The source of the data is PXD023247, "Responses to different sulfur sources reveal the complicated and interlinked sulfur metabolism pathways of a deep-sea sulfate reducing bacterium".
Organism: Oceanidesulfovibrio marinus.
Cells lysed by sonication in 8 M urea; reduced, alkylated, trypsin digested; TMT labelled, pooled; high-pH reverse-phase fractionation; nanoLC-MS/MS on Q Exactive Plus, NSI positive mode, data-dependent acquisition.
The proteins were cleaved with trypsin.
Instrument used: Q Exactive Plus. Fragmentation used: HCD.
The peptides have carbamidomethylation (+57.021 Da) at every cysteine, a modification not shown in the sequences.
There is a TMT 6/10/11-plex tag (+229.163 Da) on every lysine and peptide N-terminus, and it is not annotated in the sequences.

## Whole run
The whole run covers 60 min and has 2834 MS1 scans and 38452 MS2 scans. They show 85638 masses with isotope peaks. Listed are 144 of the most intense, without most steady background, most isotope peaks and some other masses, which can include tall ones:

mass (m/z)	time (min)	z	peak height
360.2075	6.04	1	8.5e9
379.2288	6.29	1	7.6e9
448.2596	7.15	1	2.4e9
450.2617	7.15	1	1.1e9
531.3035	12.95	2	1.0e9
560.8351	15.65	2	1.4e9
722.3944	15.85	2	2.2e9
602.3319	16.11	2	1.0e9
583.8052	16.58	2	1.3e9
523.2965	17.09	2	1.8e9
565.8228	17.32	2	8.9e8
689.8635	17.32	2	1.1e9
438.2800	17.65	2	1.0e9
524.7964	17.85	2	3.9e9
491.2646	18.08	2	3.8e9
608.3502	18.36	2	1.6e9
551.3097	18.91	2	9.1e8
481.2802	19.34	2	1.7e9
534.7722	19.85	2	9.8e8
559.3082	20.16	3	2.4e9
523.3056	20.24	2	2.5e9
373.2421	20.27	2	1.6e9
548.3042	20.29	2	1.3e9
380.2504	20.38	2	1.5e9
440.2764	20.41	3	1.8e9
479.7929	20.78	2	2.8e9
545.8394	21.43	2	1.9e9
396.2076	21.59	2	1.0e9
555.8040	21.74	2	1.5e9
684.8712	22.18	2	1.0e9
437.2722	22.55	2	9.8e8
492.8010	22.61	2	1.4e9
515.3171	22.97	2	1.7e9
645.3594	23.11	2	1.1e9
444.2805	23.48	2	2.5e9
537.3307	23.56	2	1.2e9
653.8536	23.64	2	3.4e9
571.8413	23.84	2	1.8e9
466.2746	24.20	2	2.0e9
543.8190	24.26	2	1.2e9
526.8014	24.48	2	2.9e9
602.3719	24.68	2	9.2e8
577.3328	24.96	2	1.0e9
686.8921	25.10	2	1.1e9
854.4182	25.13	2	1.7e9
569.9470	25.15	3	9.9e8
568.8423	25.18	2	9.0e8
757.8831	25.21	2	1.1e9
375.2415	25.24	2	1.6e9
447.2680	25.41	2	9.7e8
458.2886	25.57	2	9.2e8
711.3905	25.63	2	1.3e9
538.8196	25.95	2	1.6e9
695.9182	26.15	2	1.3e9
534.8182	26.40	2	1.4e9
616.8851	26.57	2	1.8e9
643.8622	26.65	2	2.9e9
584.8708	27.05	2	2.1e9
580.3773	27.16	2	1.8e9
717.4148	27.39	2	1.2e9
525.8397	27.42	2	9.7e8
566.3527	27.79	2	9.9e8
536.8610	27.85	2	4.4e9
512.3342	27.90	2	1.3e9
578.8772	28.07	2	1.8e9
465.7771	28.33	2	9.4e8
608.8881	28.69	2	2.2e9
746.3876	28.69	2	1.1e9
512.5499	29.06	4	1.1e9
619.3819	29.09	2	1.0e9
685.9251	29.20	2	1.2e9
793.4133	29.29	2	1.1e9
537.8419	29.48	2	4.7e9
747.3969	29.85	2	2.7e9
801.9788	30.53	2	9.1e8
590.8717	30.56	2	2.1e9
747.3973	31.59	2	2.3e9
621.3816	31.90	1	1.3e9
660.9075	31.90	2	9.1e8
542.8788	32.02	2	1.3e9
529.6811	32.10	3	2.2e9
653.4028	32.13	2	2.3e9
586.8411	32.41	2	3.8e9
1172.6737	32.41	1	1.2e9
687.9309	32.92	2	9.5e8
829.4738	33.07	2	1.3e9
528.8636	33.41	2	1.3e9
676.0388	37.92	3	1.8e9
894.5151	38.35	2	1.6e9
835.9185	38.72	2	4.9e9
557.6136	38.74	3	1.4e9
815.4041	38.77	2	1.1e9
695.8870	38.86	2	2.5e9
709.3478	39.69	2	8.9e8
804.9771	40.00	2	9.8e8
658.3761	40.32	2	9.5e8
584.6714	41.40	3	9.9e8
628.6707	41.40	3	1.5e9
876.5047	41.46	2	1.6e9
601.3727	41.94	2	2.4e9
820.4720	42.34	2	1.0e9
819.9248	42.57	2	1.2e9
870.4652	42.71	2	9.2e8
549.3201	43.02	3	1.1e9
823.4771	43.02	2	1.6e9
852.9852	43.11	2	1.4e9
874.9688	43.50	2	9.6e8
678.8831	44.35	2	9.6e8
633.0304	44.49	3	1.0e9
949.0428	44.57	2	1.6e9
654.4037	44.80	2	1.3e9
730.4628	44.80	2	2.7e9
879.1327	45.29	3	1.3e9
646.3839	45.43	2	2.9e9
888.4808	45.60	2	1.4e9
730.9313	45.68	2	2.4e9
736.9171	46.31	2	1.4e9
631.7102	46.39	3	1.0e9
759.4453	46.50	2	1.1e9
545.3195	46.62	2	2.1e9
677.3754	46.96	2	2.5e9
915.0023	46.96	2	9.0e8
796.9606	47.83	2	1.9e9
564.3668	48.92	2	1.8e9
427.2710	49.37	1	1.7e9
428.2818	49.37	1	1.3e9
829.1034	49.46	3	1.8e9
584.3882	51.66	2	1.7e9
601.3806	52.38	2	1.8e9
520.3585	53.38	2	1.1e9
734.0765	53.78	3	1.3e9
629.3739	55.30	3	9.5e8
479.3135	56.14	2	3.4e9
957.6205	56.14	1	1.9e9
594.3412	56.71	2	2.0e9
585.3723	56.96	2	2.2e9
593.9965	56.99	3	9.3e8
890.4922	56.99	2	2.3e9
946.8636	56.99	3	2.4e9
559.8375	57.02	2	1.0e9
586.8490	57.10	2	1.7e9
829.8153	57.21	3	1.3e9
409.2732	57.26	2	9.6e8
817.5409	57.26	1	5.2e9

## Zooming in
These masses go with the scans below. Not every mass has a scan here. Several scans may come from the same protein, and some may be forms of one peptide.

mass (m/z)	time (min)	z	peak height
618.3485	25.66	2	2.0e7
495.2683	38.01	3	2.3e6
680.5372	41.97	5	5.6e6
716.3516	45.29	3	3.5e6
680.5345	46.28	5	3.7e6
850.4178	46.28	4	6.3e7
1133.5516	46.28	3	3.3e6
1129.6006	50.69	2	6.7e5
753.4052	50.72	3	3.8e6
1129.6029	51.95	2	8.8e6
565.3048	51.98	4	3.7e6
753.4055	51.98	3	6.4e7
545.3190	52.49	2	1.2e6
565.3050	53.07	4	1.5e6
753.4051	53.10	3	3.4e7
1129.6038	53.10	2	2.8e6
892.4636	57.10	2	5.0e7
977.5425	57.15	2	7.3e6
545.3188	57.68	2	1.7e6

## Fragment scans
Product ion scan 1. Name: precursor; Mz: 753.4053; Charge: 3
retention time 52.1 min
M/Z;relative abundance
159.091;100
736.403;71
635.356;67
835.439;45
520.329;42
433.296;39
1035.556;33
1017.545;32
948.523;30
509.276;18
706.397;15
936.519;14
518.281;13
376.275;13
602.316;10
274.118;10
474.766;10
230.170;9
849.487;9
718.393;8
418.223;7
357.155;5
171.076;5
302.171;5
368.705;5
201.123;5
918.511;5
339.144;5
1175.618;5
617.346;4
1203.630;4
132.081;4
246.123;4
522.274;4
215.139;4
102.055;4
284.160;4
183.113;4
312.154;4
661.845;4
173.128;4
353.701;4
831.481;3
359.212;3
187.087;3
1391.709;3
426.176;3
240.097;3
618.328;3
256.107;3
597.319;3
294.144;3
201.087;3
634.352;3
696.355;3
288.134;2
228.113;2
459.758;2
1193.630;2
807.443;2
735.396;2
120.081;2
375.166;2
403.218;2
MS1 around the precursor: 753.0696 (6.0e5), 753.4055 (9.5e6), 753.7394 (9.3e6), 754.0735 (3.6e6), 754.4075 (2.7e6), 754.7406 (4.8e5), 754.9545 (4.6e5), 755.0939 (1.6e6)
Annotation:
m/z 376.275: y1
m/z 433.296: y2
m/z 520.329: y3
m/z 736.403: y5
m/z 368.705: y5++
m/z 849.487: y6
m/z 936.519: y7
m/z 359.212: b1
m/z 522.274: b2
m/z 635.356: b3
m/z 706.397: b4
m/z 835.439: b5
m/z 948.523: b6
m/z 1035.556: b7
m/z 618.328: y4-NH3
m/z 718.393: y5-H2O
m/z 831.481: y6-H2O
m/z 918.511: y7-H2O
m/z 459.758: y7-H2O++
m/z 617.346: b3-H2O
m/z 1017.545: b7-H2O
m/z 1203.630: b8-H2O
m/z 1391.709: b10-H2O
m/z 807.443: a5
m/z 173.128: int(IS-CO)
m/z 183.113: int(IS-H2O)
m/z 201.087: int(AE)
m/z 201.123: int(IS)
m/z 215.139: int(LT)
m/z 246.123: int(SW-CO)
m/z 256.107: int(SW-H2O)
m/z 274.118: int(SW)
m/z 284.160: int(TSL-H2O)
m/z 288.134: int(WT)
m/z 302.171: int(TSL)
m/z 357.155: int(SWT-H2O)
m/z 375.166: int(SWT)
m/z 403.218: int(TSLT)
m/z 102.055: immonium E
m/z 159.091: immonium W
m/z 230.170: intact tag
Sequence: EYLAEISWTSLTN[+0.9840]SGK 0.99

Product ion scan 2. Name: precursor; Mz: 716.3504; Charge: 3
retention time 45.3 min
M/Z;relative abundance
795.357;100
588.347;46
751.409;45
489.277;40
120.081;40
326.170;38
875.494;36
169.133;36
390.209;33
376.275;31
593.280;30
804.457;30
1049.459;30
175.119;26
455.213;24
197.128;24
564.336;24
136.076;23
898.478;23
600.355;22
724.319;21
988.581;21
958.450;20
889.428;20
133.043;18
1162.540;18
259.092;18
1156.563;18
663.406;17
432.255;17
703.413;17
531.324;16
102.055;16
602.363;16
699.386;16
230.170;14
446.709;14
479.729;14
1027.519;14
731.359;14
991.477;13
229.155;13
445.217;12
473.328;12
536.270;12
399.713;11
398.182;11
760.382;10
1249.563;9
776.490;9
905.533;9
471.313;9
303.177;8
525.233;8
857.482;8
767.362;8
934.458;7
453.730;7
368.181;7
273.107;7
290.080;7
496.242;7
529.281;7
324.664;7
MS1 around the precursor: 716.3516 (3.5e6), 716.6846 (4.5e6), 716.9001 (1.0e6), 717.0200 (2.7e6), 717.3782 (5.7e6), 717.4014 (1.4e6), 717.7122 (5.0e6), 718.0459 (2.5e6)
Annotation:
m/z 175.119: y1
m/z 303.177: y2
m/z 390.209: y3
m/z 489.277: y4
m/z 588.347: y5
m/z 751.409: y6
m/z 898.478: y7
m/z 1027.519: y8
m/z 1156.563: y9
m/z 593.280: b3
m/z 724.319: b4
m/z 795.357: b5
m/z 991.477: b7
m/z 1249.563: b9
m/z 529.281: b3-CH4SO
m/z 731.359: b5-CH4SO
m/z 767.362: a5
m/z 326.170: int(PVE)
m/z 455.213: int(PVEE)
m/z 102.055: immonium E
m/z 120.081: immonium F
m/z 136.076: immonium Y
m/z 230.170: intact tag
Sequence: TM[+15.9949]DMAPVEEFYVVSQR 0.98

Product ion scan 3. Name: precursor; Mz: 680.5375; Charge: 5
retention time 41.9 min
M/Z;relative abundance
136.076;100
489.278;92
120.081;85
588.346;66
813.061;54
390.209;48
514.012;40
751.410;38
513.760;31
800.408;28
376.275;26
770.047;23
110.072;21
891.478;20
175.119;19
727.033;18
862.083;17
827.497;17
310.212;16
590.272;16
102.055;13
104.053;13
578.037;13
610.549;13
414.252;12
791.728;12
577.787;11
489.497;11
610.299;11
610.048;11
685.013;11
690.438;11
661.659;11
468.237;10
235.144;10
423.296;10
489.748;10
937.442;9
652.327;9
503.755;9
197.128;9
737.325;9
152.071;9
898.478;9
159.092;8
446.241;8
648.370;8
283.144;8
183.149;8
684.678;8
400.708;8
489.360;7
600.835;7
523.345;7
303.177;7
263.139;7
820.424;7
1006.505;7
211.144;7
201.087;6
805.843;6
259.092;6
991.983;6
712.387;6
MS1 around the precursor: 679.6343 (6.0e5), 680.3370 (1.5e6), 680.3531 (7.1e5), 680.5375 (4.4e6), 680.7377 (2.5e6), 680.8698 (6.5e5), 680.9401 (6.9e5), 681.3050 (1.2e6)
Relative to scan 2, the neutral mass is about 1251.62 Da heavier. The peaks in common include that scan's y1, y2, y3, y4, y5, y6 and y7.
Annotation:
m/z 175.119: y1
m/z 303.177: y2
m/z 390.209: y3
m/z 489.278: y4
m/z 588.346: y5
m/z 751.410: y6
m/z 898.478: y7
m/z 690.438: b4
m/z 827.497: b5
m/z 414.252: b5++
m/z 600.835: b8++
m/z 610.299: b14+++
m/z 197.128: int(PV)
m/z 201.087: int(EA)
m/z 235.144: int(YV-CO)
m/z 259.092: int(EE)
m/z 263.139: int(YV)
m/z 102.055: immonium E
m/z 104.053: immonium M
m/z 110.072: immonium H
m/z 120.081: immonium F
m/z 136.076: immonium Y
Sequence: LVFTHPFEAGHTM[+15.9949]DM[+15.9949]APVEEFYVVSQR 0.90

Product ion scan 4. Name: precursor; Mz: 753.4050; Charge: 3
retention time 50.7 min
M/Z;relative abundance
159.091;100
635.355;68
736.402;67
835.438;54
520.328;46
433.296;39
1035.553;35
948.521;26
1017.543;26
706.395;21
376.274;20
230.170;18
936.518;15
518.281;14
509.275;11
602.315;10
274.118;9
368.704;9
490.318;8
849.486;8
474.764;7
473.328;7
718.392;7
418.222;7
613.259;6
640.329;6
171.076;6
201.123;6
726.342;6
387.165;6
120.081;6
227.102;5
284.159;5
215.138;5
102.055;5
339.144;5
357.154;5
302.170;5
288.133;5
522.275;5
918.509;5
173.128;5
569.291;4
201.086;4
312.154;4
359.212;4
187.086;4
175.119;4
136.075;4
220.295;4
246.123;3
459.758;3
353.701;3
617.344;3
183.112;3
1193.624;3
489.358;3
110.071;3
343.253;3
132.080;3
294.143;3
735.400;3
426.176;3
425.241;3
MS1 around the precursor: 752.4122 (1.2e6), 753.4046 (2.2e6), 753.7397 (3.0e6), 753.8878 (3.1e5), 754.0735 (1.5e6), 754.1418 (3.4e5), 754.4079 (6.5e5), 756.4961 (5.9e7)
The same precursor as scan 1. Shared peaks include that scan's b7, y1, y2, y3, y5, y5++, y6 and y7.
Annotation:
m/z 376.274: y1
m/z 433.296: y2
m/z 520.328: y3
m/z 736.402: y5
m/z 368.704: y5++
m/z 849.486: y6
m/z 936.518: y7
m/z 359.212: b1
m/z 522.275: b2
m/z 635.355: b3
m/z 706.395: b4
m/z 835.438: b5
m/z 948.521: b6
m/z 1035.553: b7
m/z 718.392: y5-H2O
m/z 918.509: y7-H2O
m/z 459.758: y7-H2O++
m/z 617.344: b3-H2O
m/z 1017.543: b7-H2O
m/z 173.128: int(IS-CO)
m/z 183.112: int(IS-H2O)
m/z 201.086: int(AE)
m/z 201.123: int(IS)
m/z 215.138: int(LT)
m/z 246.123: int(SW-CO)
m/z 274.118: int(SW)
m/z 284.159: int(TSL-H2O)
m/z 288.133: int(WT)
m/z 302.170: int(TSL)
m/z 102.055: immonium E
m/z 136.075: immonium Y
m/z 159.091: immonium W
m/z 230.170: intact tag
Sequence: EYLAEISWTSLTN[+0.9840]SGK 0.98

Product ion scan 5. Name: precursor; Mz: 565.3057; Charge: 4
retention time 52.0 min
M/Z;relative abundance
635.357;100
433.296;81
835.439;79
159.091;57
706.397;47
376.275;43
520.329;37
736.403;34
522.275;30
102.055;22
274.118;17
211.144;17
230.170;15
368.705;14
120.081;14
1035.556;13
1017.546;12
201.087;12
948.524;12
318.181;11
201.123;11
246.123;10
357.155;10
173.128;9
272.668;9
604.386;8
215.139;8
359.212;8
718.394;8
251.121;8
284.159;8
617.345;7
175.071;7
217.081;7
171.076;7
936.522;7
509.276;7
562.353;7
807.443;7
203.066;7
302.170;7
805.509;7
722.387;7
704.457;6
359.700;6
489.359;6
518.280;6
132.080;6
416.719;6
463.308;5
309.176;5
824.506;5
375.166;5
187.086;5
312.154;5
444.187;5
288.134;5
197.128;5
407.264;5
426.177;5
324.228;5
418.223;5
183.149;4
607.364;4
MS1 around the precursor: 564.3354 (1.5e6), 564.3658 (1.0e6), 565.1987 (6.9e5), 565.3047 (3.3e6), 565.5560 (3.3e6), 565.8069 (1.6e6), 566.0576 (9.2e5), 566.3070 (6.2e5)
The same neutral mass as scan 1, at another charge and at about the same time. Shared peaks include scan 1's b6, b7, y1, y2, y3, y5, y5++ and y7.
Annotation:
m/z 376.275: y1
m/z 433.296: y2
m/z 520.329: y3
m/z 318.181: y4++
m/z 736.403: y5
m/z 368.705: y5++
m/z 936.522: y7
m/z 359.212: b1
m/z 522.275: b2
m/z 635.357: b3
m/z 706.397: b4
m/z 835.439: b5
m/z 948.524: b6
m/z 1035.556: b7
m/z 309.176: y4-H2O++
m/z 718.394: y5-H2O
m/z 359.700: y5-H2O++
m/z 617.345: b3-H2O
m/z 1017.546: b7-H2O
m/z 607.364: a3
m/z 807.443: a5
m/z 173.128: int(IS-CO)
m/z 175.071: int(N[+0.9840]S-CO)
m/z 197.128: int(LT-H2O)
m/z 201.087: int(AE)
m/z 201.123: int(IS)
m/z 203.066: int(N[+0.9840]S)
m/z 215.139: int(LT)
m/z 217.081: int(TN[+0.9840])
m/z 246.123: int(SW-CO)
m/z 274.118: int(SW)
m/z 284.159: int(TSL-H2O)
m/z 288.134: int(WT)
m/z 302.170: int(TSL)
m/z 357.155: int(SWT-H2O)
m/z 375.166: int(SWT)
m/z 102.055: immonium E
m/z 159.091: immonium W
m/z 230.170: intact tag
Sequence: EYLAEISWTSLTN[+0.9840]SGK 0.99

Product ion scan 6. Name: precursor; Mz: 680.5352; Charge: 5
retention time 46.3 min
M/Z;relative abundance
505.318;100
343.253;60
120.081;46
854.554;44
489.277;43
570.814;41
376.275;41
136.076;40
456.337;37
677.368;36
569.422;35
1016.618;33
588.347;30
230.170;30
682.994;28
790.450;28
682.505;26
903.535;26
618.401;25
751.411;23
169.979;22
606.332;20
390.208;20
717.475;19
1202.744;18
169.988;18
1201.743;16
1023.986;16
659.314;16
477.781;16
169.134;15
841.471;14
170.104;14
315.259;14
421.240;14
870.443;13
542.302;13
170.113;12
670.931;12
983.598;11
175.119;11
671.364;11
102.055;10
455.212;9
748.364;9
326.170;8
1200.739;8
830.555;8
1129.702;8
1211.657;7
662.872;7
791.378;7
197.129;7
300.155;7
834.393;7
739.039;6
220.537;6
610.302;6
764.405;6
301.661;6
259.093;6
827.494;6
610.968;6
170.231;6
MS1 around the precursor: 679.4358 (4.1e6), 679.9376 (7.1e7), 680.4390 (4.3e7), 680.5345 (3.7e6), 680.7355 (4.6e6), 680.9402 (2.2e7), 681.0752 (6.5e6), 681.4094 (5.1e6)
The same precursor as scan 3, but 4 min later. Recurring here: that scan's b5, b14+++, y1, y3, y4, y5 and y6.
Annotation:
m/z 175.119: y1
m/z 390.208: y3
m/z 489.277: y4
m/z 588.347: y5
m/z 751.411: y6
m/z 343.253: b1
m/z 827.494: b5
m/z 610.302: b14+++
m/z 659.314: b15+++
m/z 1023.986: b16++
m/z 682.994: b16+++
m/z 748.364: b18+++
m/z 791.378: b19+++
m/z 834.393: b20+++
m/z 315.259: a1
m/z 326.170: int(PVE)
m/z 455.212: int(PVEE)
m/z 102.055: immonium E
m/z 120.081: immonium F
m/z 136.076: immonium Y
m/z 230.170: intact tag
Sequence: LVFTHPFEAGHTM[+15.9949]DM[+15.9949]APVEEFYVVSQR 0.99
Probably co-isolated: IILLGDEK, 2+, precursor 679.94. Ions: y1 376.275, b2 456.337, y2 505.318, b3 569.422, y4 677.368, b4 682.505, y5 790.450, b6 854.554, y6 903.535, b7 983.598, y7 1016.618

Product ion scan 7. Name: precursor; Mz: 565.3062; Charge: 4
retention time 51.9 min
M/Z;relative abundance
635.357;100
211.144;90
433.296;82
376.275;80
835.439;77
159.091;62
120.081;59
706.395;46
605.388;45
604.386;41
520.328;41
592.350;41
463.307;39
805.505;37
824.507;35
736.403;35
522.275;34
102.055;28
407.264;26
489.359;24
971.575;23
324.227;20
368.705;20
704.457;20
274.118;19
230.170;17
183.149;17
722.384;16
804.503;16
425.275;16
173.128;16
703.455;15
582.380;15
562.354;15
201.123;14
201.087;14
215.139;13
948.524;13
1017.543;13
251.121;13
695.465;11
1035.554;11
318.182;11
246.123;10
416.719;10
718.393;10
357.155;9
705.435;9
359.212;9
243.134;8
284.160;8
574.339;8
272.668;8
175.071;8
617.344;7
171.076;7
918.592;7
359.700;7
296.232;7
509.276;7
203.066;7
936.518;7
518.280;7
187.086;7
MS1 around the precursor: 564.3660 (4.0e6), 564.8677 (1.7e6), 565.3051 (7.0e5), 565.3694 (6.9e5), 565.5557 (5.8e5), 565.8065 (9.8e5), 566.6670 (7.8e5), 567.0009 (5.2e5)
Same neutral mass as scan 1, in a different charge state and at about the same time. Shared peaks include that scan's b6, b7, y1, y2, y3, y5, y5++ and y7.
Annotation:
m/z 376.275: y1
m/z 433.296: y2
m/z 520.328: y3
m/z 318.182: y4++
m/z 736.403: y5
m/z 368.705: y5++
m/z 936.518: y7
m/z 359.212: b1
m/z 522.275: b2
m/z 635.357: b3
m/z 706.395: b4
m/z 835.439: b5
m/z 948.524: b6
m/z 1035.554: b7
m/z 718.393: y5-H2O
m/z 359.700: y5-H2O++
m/z 617.344: b3-H2O
m/z 1017.543: b7-H2O
m/z 173.128: int(IS-CO)
m/z 175.071: int(N[+0.9840]S-CO)
m/z 201.087: int(AE)
m/z 201.123: int(IS)
m/z 203.066: int(N[+0.9840]S)
m/z 215.139: int(LT)
m/z 243.134: int(EI)
m/z 246.123: int(SW-CO)
m/z 274.118: int(SW)
m/z 102.055: immonium E
m/z 159.091: immonium W
m/z 230.170: intact tag
Sequence: EYLAEISWTSLTN[+0.9840]SGK 0.99

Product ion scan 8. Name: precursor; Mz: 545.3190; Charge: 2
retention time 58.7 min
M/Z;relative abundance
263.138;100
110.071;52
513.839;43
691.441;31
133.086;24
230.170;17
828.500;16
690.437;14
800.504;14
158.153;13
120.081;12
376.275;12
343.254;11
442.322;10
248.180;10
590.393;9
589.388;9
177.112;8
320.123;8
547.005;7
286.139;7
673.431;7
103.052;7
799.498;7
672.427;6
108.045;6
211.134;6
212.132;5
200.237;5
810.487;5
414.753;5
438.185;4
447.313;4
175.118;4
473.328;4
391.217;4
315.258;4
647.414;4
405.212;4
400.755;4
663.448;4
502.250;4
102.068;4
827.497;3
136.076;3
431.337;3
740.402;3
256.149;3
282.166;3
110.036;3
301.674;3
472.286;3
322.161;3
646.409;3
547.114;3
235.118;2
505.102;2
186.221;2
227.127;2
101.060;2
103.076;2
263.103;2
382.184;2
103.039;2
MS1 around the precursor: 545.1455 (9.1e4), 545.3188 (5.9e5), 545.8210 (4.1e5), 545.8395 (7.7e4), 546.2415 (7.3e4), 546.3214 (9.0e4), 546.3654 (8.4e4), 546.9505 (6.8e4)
Annotation:
m/z 263.138: y2
m/z 343.254: b1
m/z 442.322: b2
m/z 589.388: b3
m/z 690.437: b4
m/z 827.497: b5
m/z 382.184: y3-H2O
m/z 672.427: b4-H2O
m/z 315.258: a1
m/z 799.498: a5
m/z 110.071: immonium H
m/z 120.081: immonium F
m/z 230.170: intact tag
Sequence: LVFTHPF 0.90

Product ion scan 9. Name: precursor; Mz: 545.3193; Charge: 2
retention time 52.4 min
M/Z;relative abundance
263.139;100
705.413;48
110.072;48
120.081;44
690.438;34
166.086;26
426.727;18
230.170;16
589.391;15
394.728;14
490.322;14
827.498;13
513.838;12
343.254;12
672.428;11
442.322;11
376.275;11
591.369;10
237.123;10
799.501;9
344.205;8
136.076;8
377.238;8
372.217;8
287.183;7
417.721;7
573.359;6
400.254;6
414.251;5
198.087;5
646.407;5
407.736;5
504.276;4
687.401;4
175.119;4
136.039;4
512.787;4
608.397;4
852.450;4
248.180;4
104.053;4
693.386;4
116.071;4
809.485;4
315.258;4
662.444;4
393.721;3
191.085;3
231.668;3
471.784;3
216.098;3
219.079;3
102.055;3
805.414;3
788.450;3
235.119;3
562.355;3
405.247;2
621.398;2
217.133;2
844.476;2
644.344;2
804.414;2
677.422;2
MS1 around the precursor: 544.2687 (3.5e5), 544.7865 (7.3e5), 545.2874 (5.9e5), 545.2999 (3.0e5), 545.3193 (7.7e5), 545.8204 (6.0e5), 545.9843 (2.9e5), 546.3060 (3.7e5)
Same precursor as scan 8, but 6 min earlier. The peaks in common include that scan's b1, b2, b3, b4, b5 and y2.
Annotation:
m/z 166.086: y1
m/z 263.139: y2
m/z 343.254: b1
m/z 442.322: b2
m/z 589.391: b3
m/z 690.438: b4
m/z 827.498: b5
m/z 414.251: b5++
m/z 672.428: b4-H2O
m/z 809.485: b5-H2O
m/z 405.247: b5-H2O++
m/z 315.258: a1
m/z 662.444: a4
m/z 799.501: a5
m/z 235.119: int(HP)
m/z 110.072: immonium H
m/z 120.081: immonium F
m/z 230.170: intact tag
Sequence: LVFTHPF 0.98

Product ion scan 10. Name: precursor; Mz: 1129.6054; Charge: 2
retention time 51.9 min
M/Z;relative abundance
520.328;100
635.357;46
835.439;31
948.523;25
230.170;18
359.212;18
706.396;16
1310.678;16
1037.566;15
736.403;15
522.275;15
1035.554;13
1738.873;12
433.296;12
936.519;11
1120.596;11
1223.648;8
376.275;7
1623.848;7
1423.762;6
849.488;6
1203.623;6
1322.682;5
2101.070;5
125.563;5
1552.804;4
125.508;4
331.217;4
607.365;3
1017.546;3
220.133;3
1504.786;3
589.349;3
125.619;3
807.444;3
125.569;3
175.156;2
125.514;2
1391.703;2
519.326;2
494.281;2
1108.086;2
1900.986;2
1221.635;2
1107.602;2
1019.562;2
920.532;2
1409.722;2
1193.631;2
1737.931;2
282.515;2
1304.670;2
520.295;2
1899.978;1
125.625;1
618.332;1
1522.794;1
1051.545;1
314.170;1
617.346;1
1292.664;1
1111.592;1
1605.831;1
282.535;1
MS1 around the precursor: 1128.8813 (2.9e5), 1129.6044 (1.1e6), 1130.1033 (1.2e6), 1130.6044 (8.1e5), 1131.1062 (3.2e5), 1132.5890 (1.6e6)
The same neutral mass as scan 7, in a different charge state and at about the same time. Recurring here: scan 7's b5, b6, b7, y1, y2, y3, y5 and y7.
Annotation:
m/z 376.275: y1
m/z 433.296: y2
m/z 520.328: y3
m/z 736.403: y5
m/z 849.488: y6
m/z 936.519: y7
m/z 1037.566: y8
m/z 1223.648: y9
m/z 1310.678: y10
m/z 1423.762: y11
m/z 1552.804: y12
m/z 1899.978: y15
m/z 359.212: b1
m/z 522.275: b2
m/z 635.357: b3
m/z 706.396: b4
m/z 835.439: b5
m/z 948.523: b6
m/z 1035.554: b7
m/z 1221.635: b8
m/z 1322.682: b9
m/z 1409.722: b10
m/z 1522.794: b11
m/z 1623.848: b12
m/z 1738.873: b13
m/z 618.332: y4-NH3
m/z 1019.562: y8-H2O
m/z 1292.664: y10-H2O
m/z 617.346: b3-H2O
m/z 1017.546: b7-H2O
m/z 1203.623: b8-H2O
m/z 1304.670: b9-H2O
m/z 1391.703: b10-H2O
m/z 1504.786: b11-H2O
m/z 1605.831: b12-H2O
m/z 331.217: a1
m/z 494.281: a2
m/z 607.365: a3
m/z 807.444: a5
m/z 920.532: a6
m/z 1193.631: a8
m/z 1120.596: prec-H2O++
m/z 314.170: int(LAE)
m/z 230.170: intact tag
m/z 1900.986: y15 isotope
Sequence: EYLAEISWTSLTN[+0.9840]SGK 0.95

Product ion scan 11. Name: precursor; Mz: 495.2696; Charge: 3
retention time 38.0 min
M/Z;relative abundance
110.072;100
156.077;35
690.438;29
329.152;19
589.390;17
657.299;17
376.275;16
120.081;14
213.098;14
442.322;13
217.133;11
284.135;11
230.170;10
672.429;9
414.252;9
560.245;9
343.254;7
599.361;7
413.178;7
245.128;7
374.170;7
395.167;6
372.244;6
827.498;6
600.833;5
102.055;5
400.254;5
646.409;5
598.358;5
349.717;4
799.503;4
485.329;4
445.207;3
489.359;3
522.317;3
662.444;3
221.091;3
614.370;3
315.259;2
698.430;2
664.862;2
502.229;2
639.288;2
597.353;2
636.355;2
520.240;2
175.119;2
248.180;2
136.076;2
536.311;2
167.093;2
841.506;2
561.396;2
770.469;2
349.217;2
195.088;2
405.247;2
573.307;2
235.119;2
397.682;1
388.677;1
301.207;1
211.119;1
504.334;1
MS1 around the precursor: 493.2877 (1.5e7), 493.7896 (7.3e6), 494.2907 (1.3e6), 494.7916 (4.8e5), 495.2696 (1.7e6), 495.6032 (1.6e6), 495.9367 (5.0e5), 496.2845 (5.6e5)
Compared with scan 9, the neutral mass is about 394.16 Da heavier. Shared peaks include scan 9's b1, b2, b3, b4, b5 and b5++. Moved by the same mass: that scan's y1 to 560.245 (y5 here), y2 to 657.299 (y6 here).
Annotation:
m/z 156.077: y1
m/z 213.098: y2
m/z 284.135: y3
m/z 413.178: y4
m/z 560.245: y5
m/z 657.299: y6
m/z 329.152: y6++
m/z 397.682: y7++
m/z 343.254: b1
m/z 442.322: b2
m/z 589.390: b3
m/z 690.438: b4
m/z 827.498: b5
m/z 414.252: b5++
m/z 536.311: b7++
m/z 600.833: b8++
m/z 636.355: b9++
m/z 664.862: b10++
m/z 195.088: y2-H2O
m/z 395.167: y4-H2O
m/z 639.288: y6-H2O
m/z 388.677: y7-H2O++
m/z 672.429: b4-H2O
m/z 405.247: b5-H2O++
m/z 315.259: a1
m/z 561.396: a3
m/z 662.444: a4
m/z 799.503: a5
m/z 217.133: int(PF-CO)
m/z 235.119: int(HP)
m/z 245.128: int(PF)
m/z 374.170: int(PFE)
m/z 445.207: int(PFEA)
m/z 502.229: int(PFEAG)
m/z 102.055: immonium E
m/z 110.072: immonium H
m/z 120.081: immonium F
m/z 230.170: intact tag
Sequence: LVFTHPFEAGH 0.99

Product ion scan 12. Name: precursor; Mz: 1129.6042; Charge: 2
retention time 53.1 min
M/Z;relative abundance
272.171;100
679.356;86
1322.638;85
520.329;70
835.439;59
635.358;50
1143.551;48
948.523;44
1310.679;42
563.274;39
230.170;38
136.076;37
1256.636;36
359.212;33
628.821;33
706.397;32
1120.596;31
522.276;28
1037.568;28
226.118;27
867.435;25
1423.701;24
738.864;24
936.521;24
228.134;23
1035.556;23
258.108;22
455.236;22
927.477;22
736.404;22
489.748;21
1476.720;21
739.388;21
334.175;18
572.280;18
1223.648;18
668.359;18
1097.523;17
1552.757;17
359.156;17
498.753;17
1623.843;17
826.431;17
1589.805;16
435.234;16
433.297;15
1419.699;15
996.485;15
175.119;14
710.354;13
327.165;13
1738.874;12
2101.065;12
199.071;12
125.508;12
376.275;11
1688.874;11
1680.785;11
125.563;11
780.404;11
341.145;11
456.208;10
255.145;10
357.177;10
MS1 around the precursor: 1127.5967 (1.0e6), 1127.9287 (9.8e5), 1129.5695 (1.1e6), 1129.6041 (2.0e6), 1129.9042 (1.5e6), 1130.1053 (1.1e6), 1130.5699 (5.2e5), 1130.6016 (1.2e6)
Same neutral mass as scan 5, at another charge. Recurring here: that scan's b5, b6, b7, y1, y2, y3, y5 and y7.
Annotation:
m/z 376.275: y1
m/z 433.297: y2
m/z 520.329: y3
m/z 736.404: y5
m/z 936.521: y7
m/z 1037.568: y8
m/z 1223.648: y9
m/z 1310.679: y10
m/z 359.212: b1
m/z 522.276: b2
m/z 635.358: b3
m/z 706.397: b4
m/z 835.439: b5
m/z 948.523: b6
m/z 1035.556: b7
m/z 1623.843: b12
m/z 1738.874: b13
m/z 1120.596: prec-H2O++
m/z 136.076: immonium Y
m/z 230.170: intact tag
Sequence: EYLAEISWTSLTN[+0.9840]SGK 0.95

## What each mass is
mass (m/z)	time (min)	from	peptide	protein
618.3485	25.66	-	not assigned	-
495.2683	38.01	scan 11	LVFTHPFEAGH	DUF4198 domain-containing protein (A0A6P1ZCS2)
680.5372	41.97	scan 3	LVFTHPFEAGHTM[+15.9949]DM[+15.9949]APVEEFYVVSQR	DUF4198 domain-containing protein (A0A6P1ZCS2)
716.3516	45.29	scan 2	TM[+15.9949]DMAPVEEFYVVSQR	DUF4198 domain-containing protein (A0A6P1ZCS2)
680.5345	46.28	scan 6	LVFTHPFEAGHTM[+15.9949]DM[+15.9949]APVEEFYVVSQR	DUF4198 domain-containing protein (A0A6P1ZCS2)
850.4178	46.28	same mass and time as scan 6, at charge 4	LVFTHPFEAGHTM[+15.9949]DM[+15.9949]APVEEFYVVSQR	DUF4198 domain-containing protein (A0A6P1ZCS2)
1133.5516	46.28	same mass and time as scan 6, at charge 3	LVFTHPFEAGHTM[+15.9949]DM[+15.9949]APVEEFYVVSQR	DUF4198 domain-containing protein (A0A6P1ZCS2)
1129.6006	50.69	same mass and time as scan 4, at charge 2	EYLAEISWTSLTN[+0.9840]SGK	DUF4198 domain-containing protein (A0A6P1ZCS2)
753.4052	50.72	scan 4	EYLAEISWTSLTN[+0.9840]SGK	DUF4198 domain-containing protein (A0A6P1ZCS2)
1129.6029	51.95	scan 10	EYLAEISWTSLTN[+0.9840]SGK	DUF4198 domain-containing protein (A0A6P1ZCS2)
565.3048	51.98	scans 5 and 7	EYLAEISWTSLTN[+0.9840]SGK	DUF4198 domain-containing protein (A0A6P1ZCS2)
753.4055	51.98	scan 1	EYLAEISWTSLTN[+0.9840]SGK	DUF4198 domain-containing protein (A0A6P1ZCS2)
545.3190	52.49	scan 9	LVFTHPF	DUF4198 domain-containing protein (A0A6P1ZCS2)
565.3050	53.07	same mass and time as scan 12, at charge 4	EYLAEISWTSLTN[+0.9840]SGK	DUF4198 domain-containing protein (A0A6P1ZCS2)
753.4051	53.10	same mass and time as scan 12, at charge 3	EYLAEISWTSLTN[+0.9840]SGK	DUF4198 domain-containing protein (A0A6P1ZCS2)
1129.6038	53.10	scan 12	EYLAEISWTSLTN[+0.9840]SGK	DUF4198 domain-containing protein (A0A6P1ZCS2)
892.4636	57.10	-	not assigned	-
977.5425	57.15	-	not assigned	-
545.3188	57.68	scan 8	LVFTHPF	DUF4198 domain-containing protein (A0A6P1ZCS2)

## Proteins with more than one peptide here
- Scans 1, 2, 3, 4, 5, 6, 7, 8, 9, 10, 11 and 12: 5 peptides of DUF4198 domain-containing protein (DQK91_18590, A0A6P1ZCS2). These scans cover residues 42-68 and 81-96 of its 273 residues.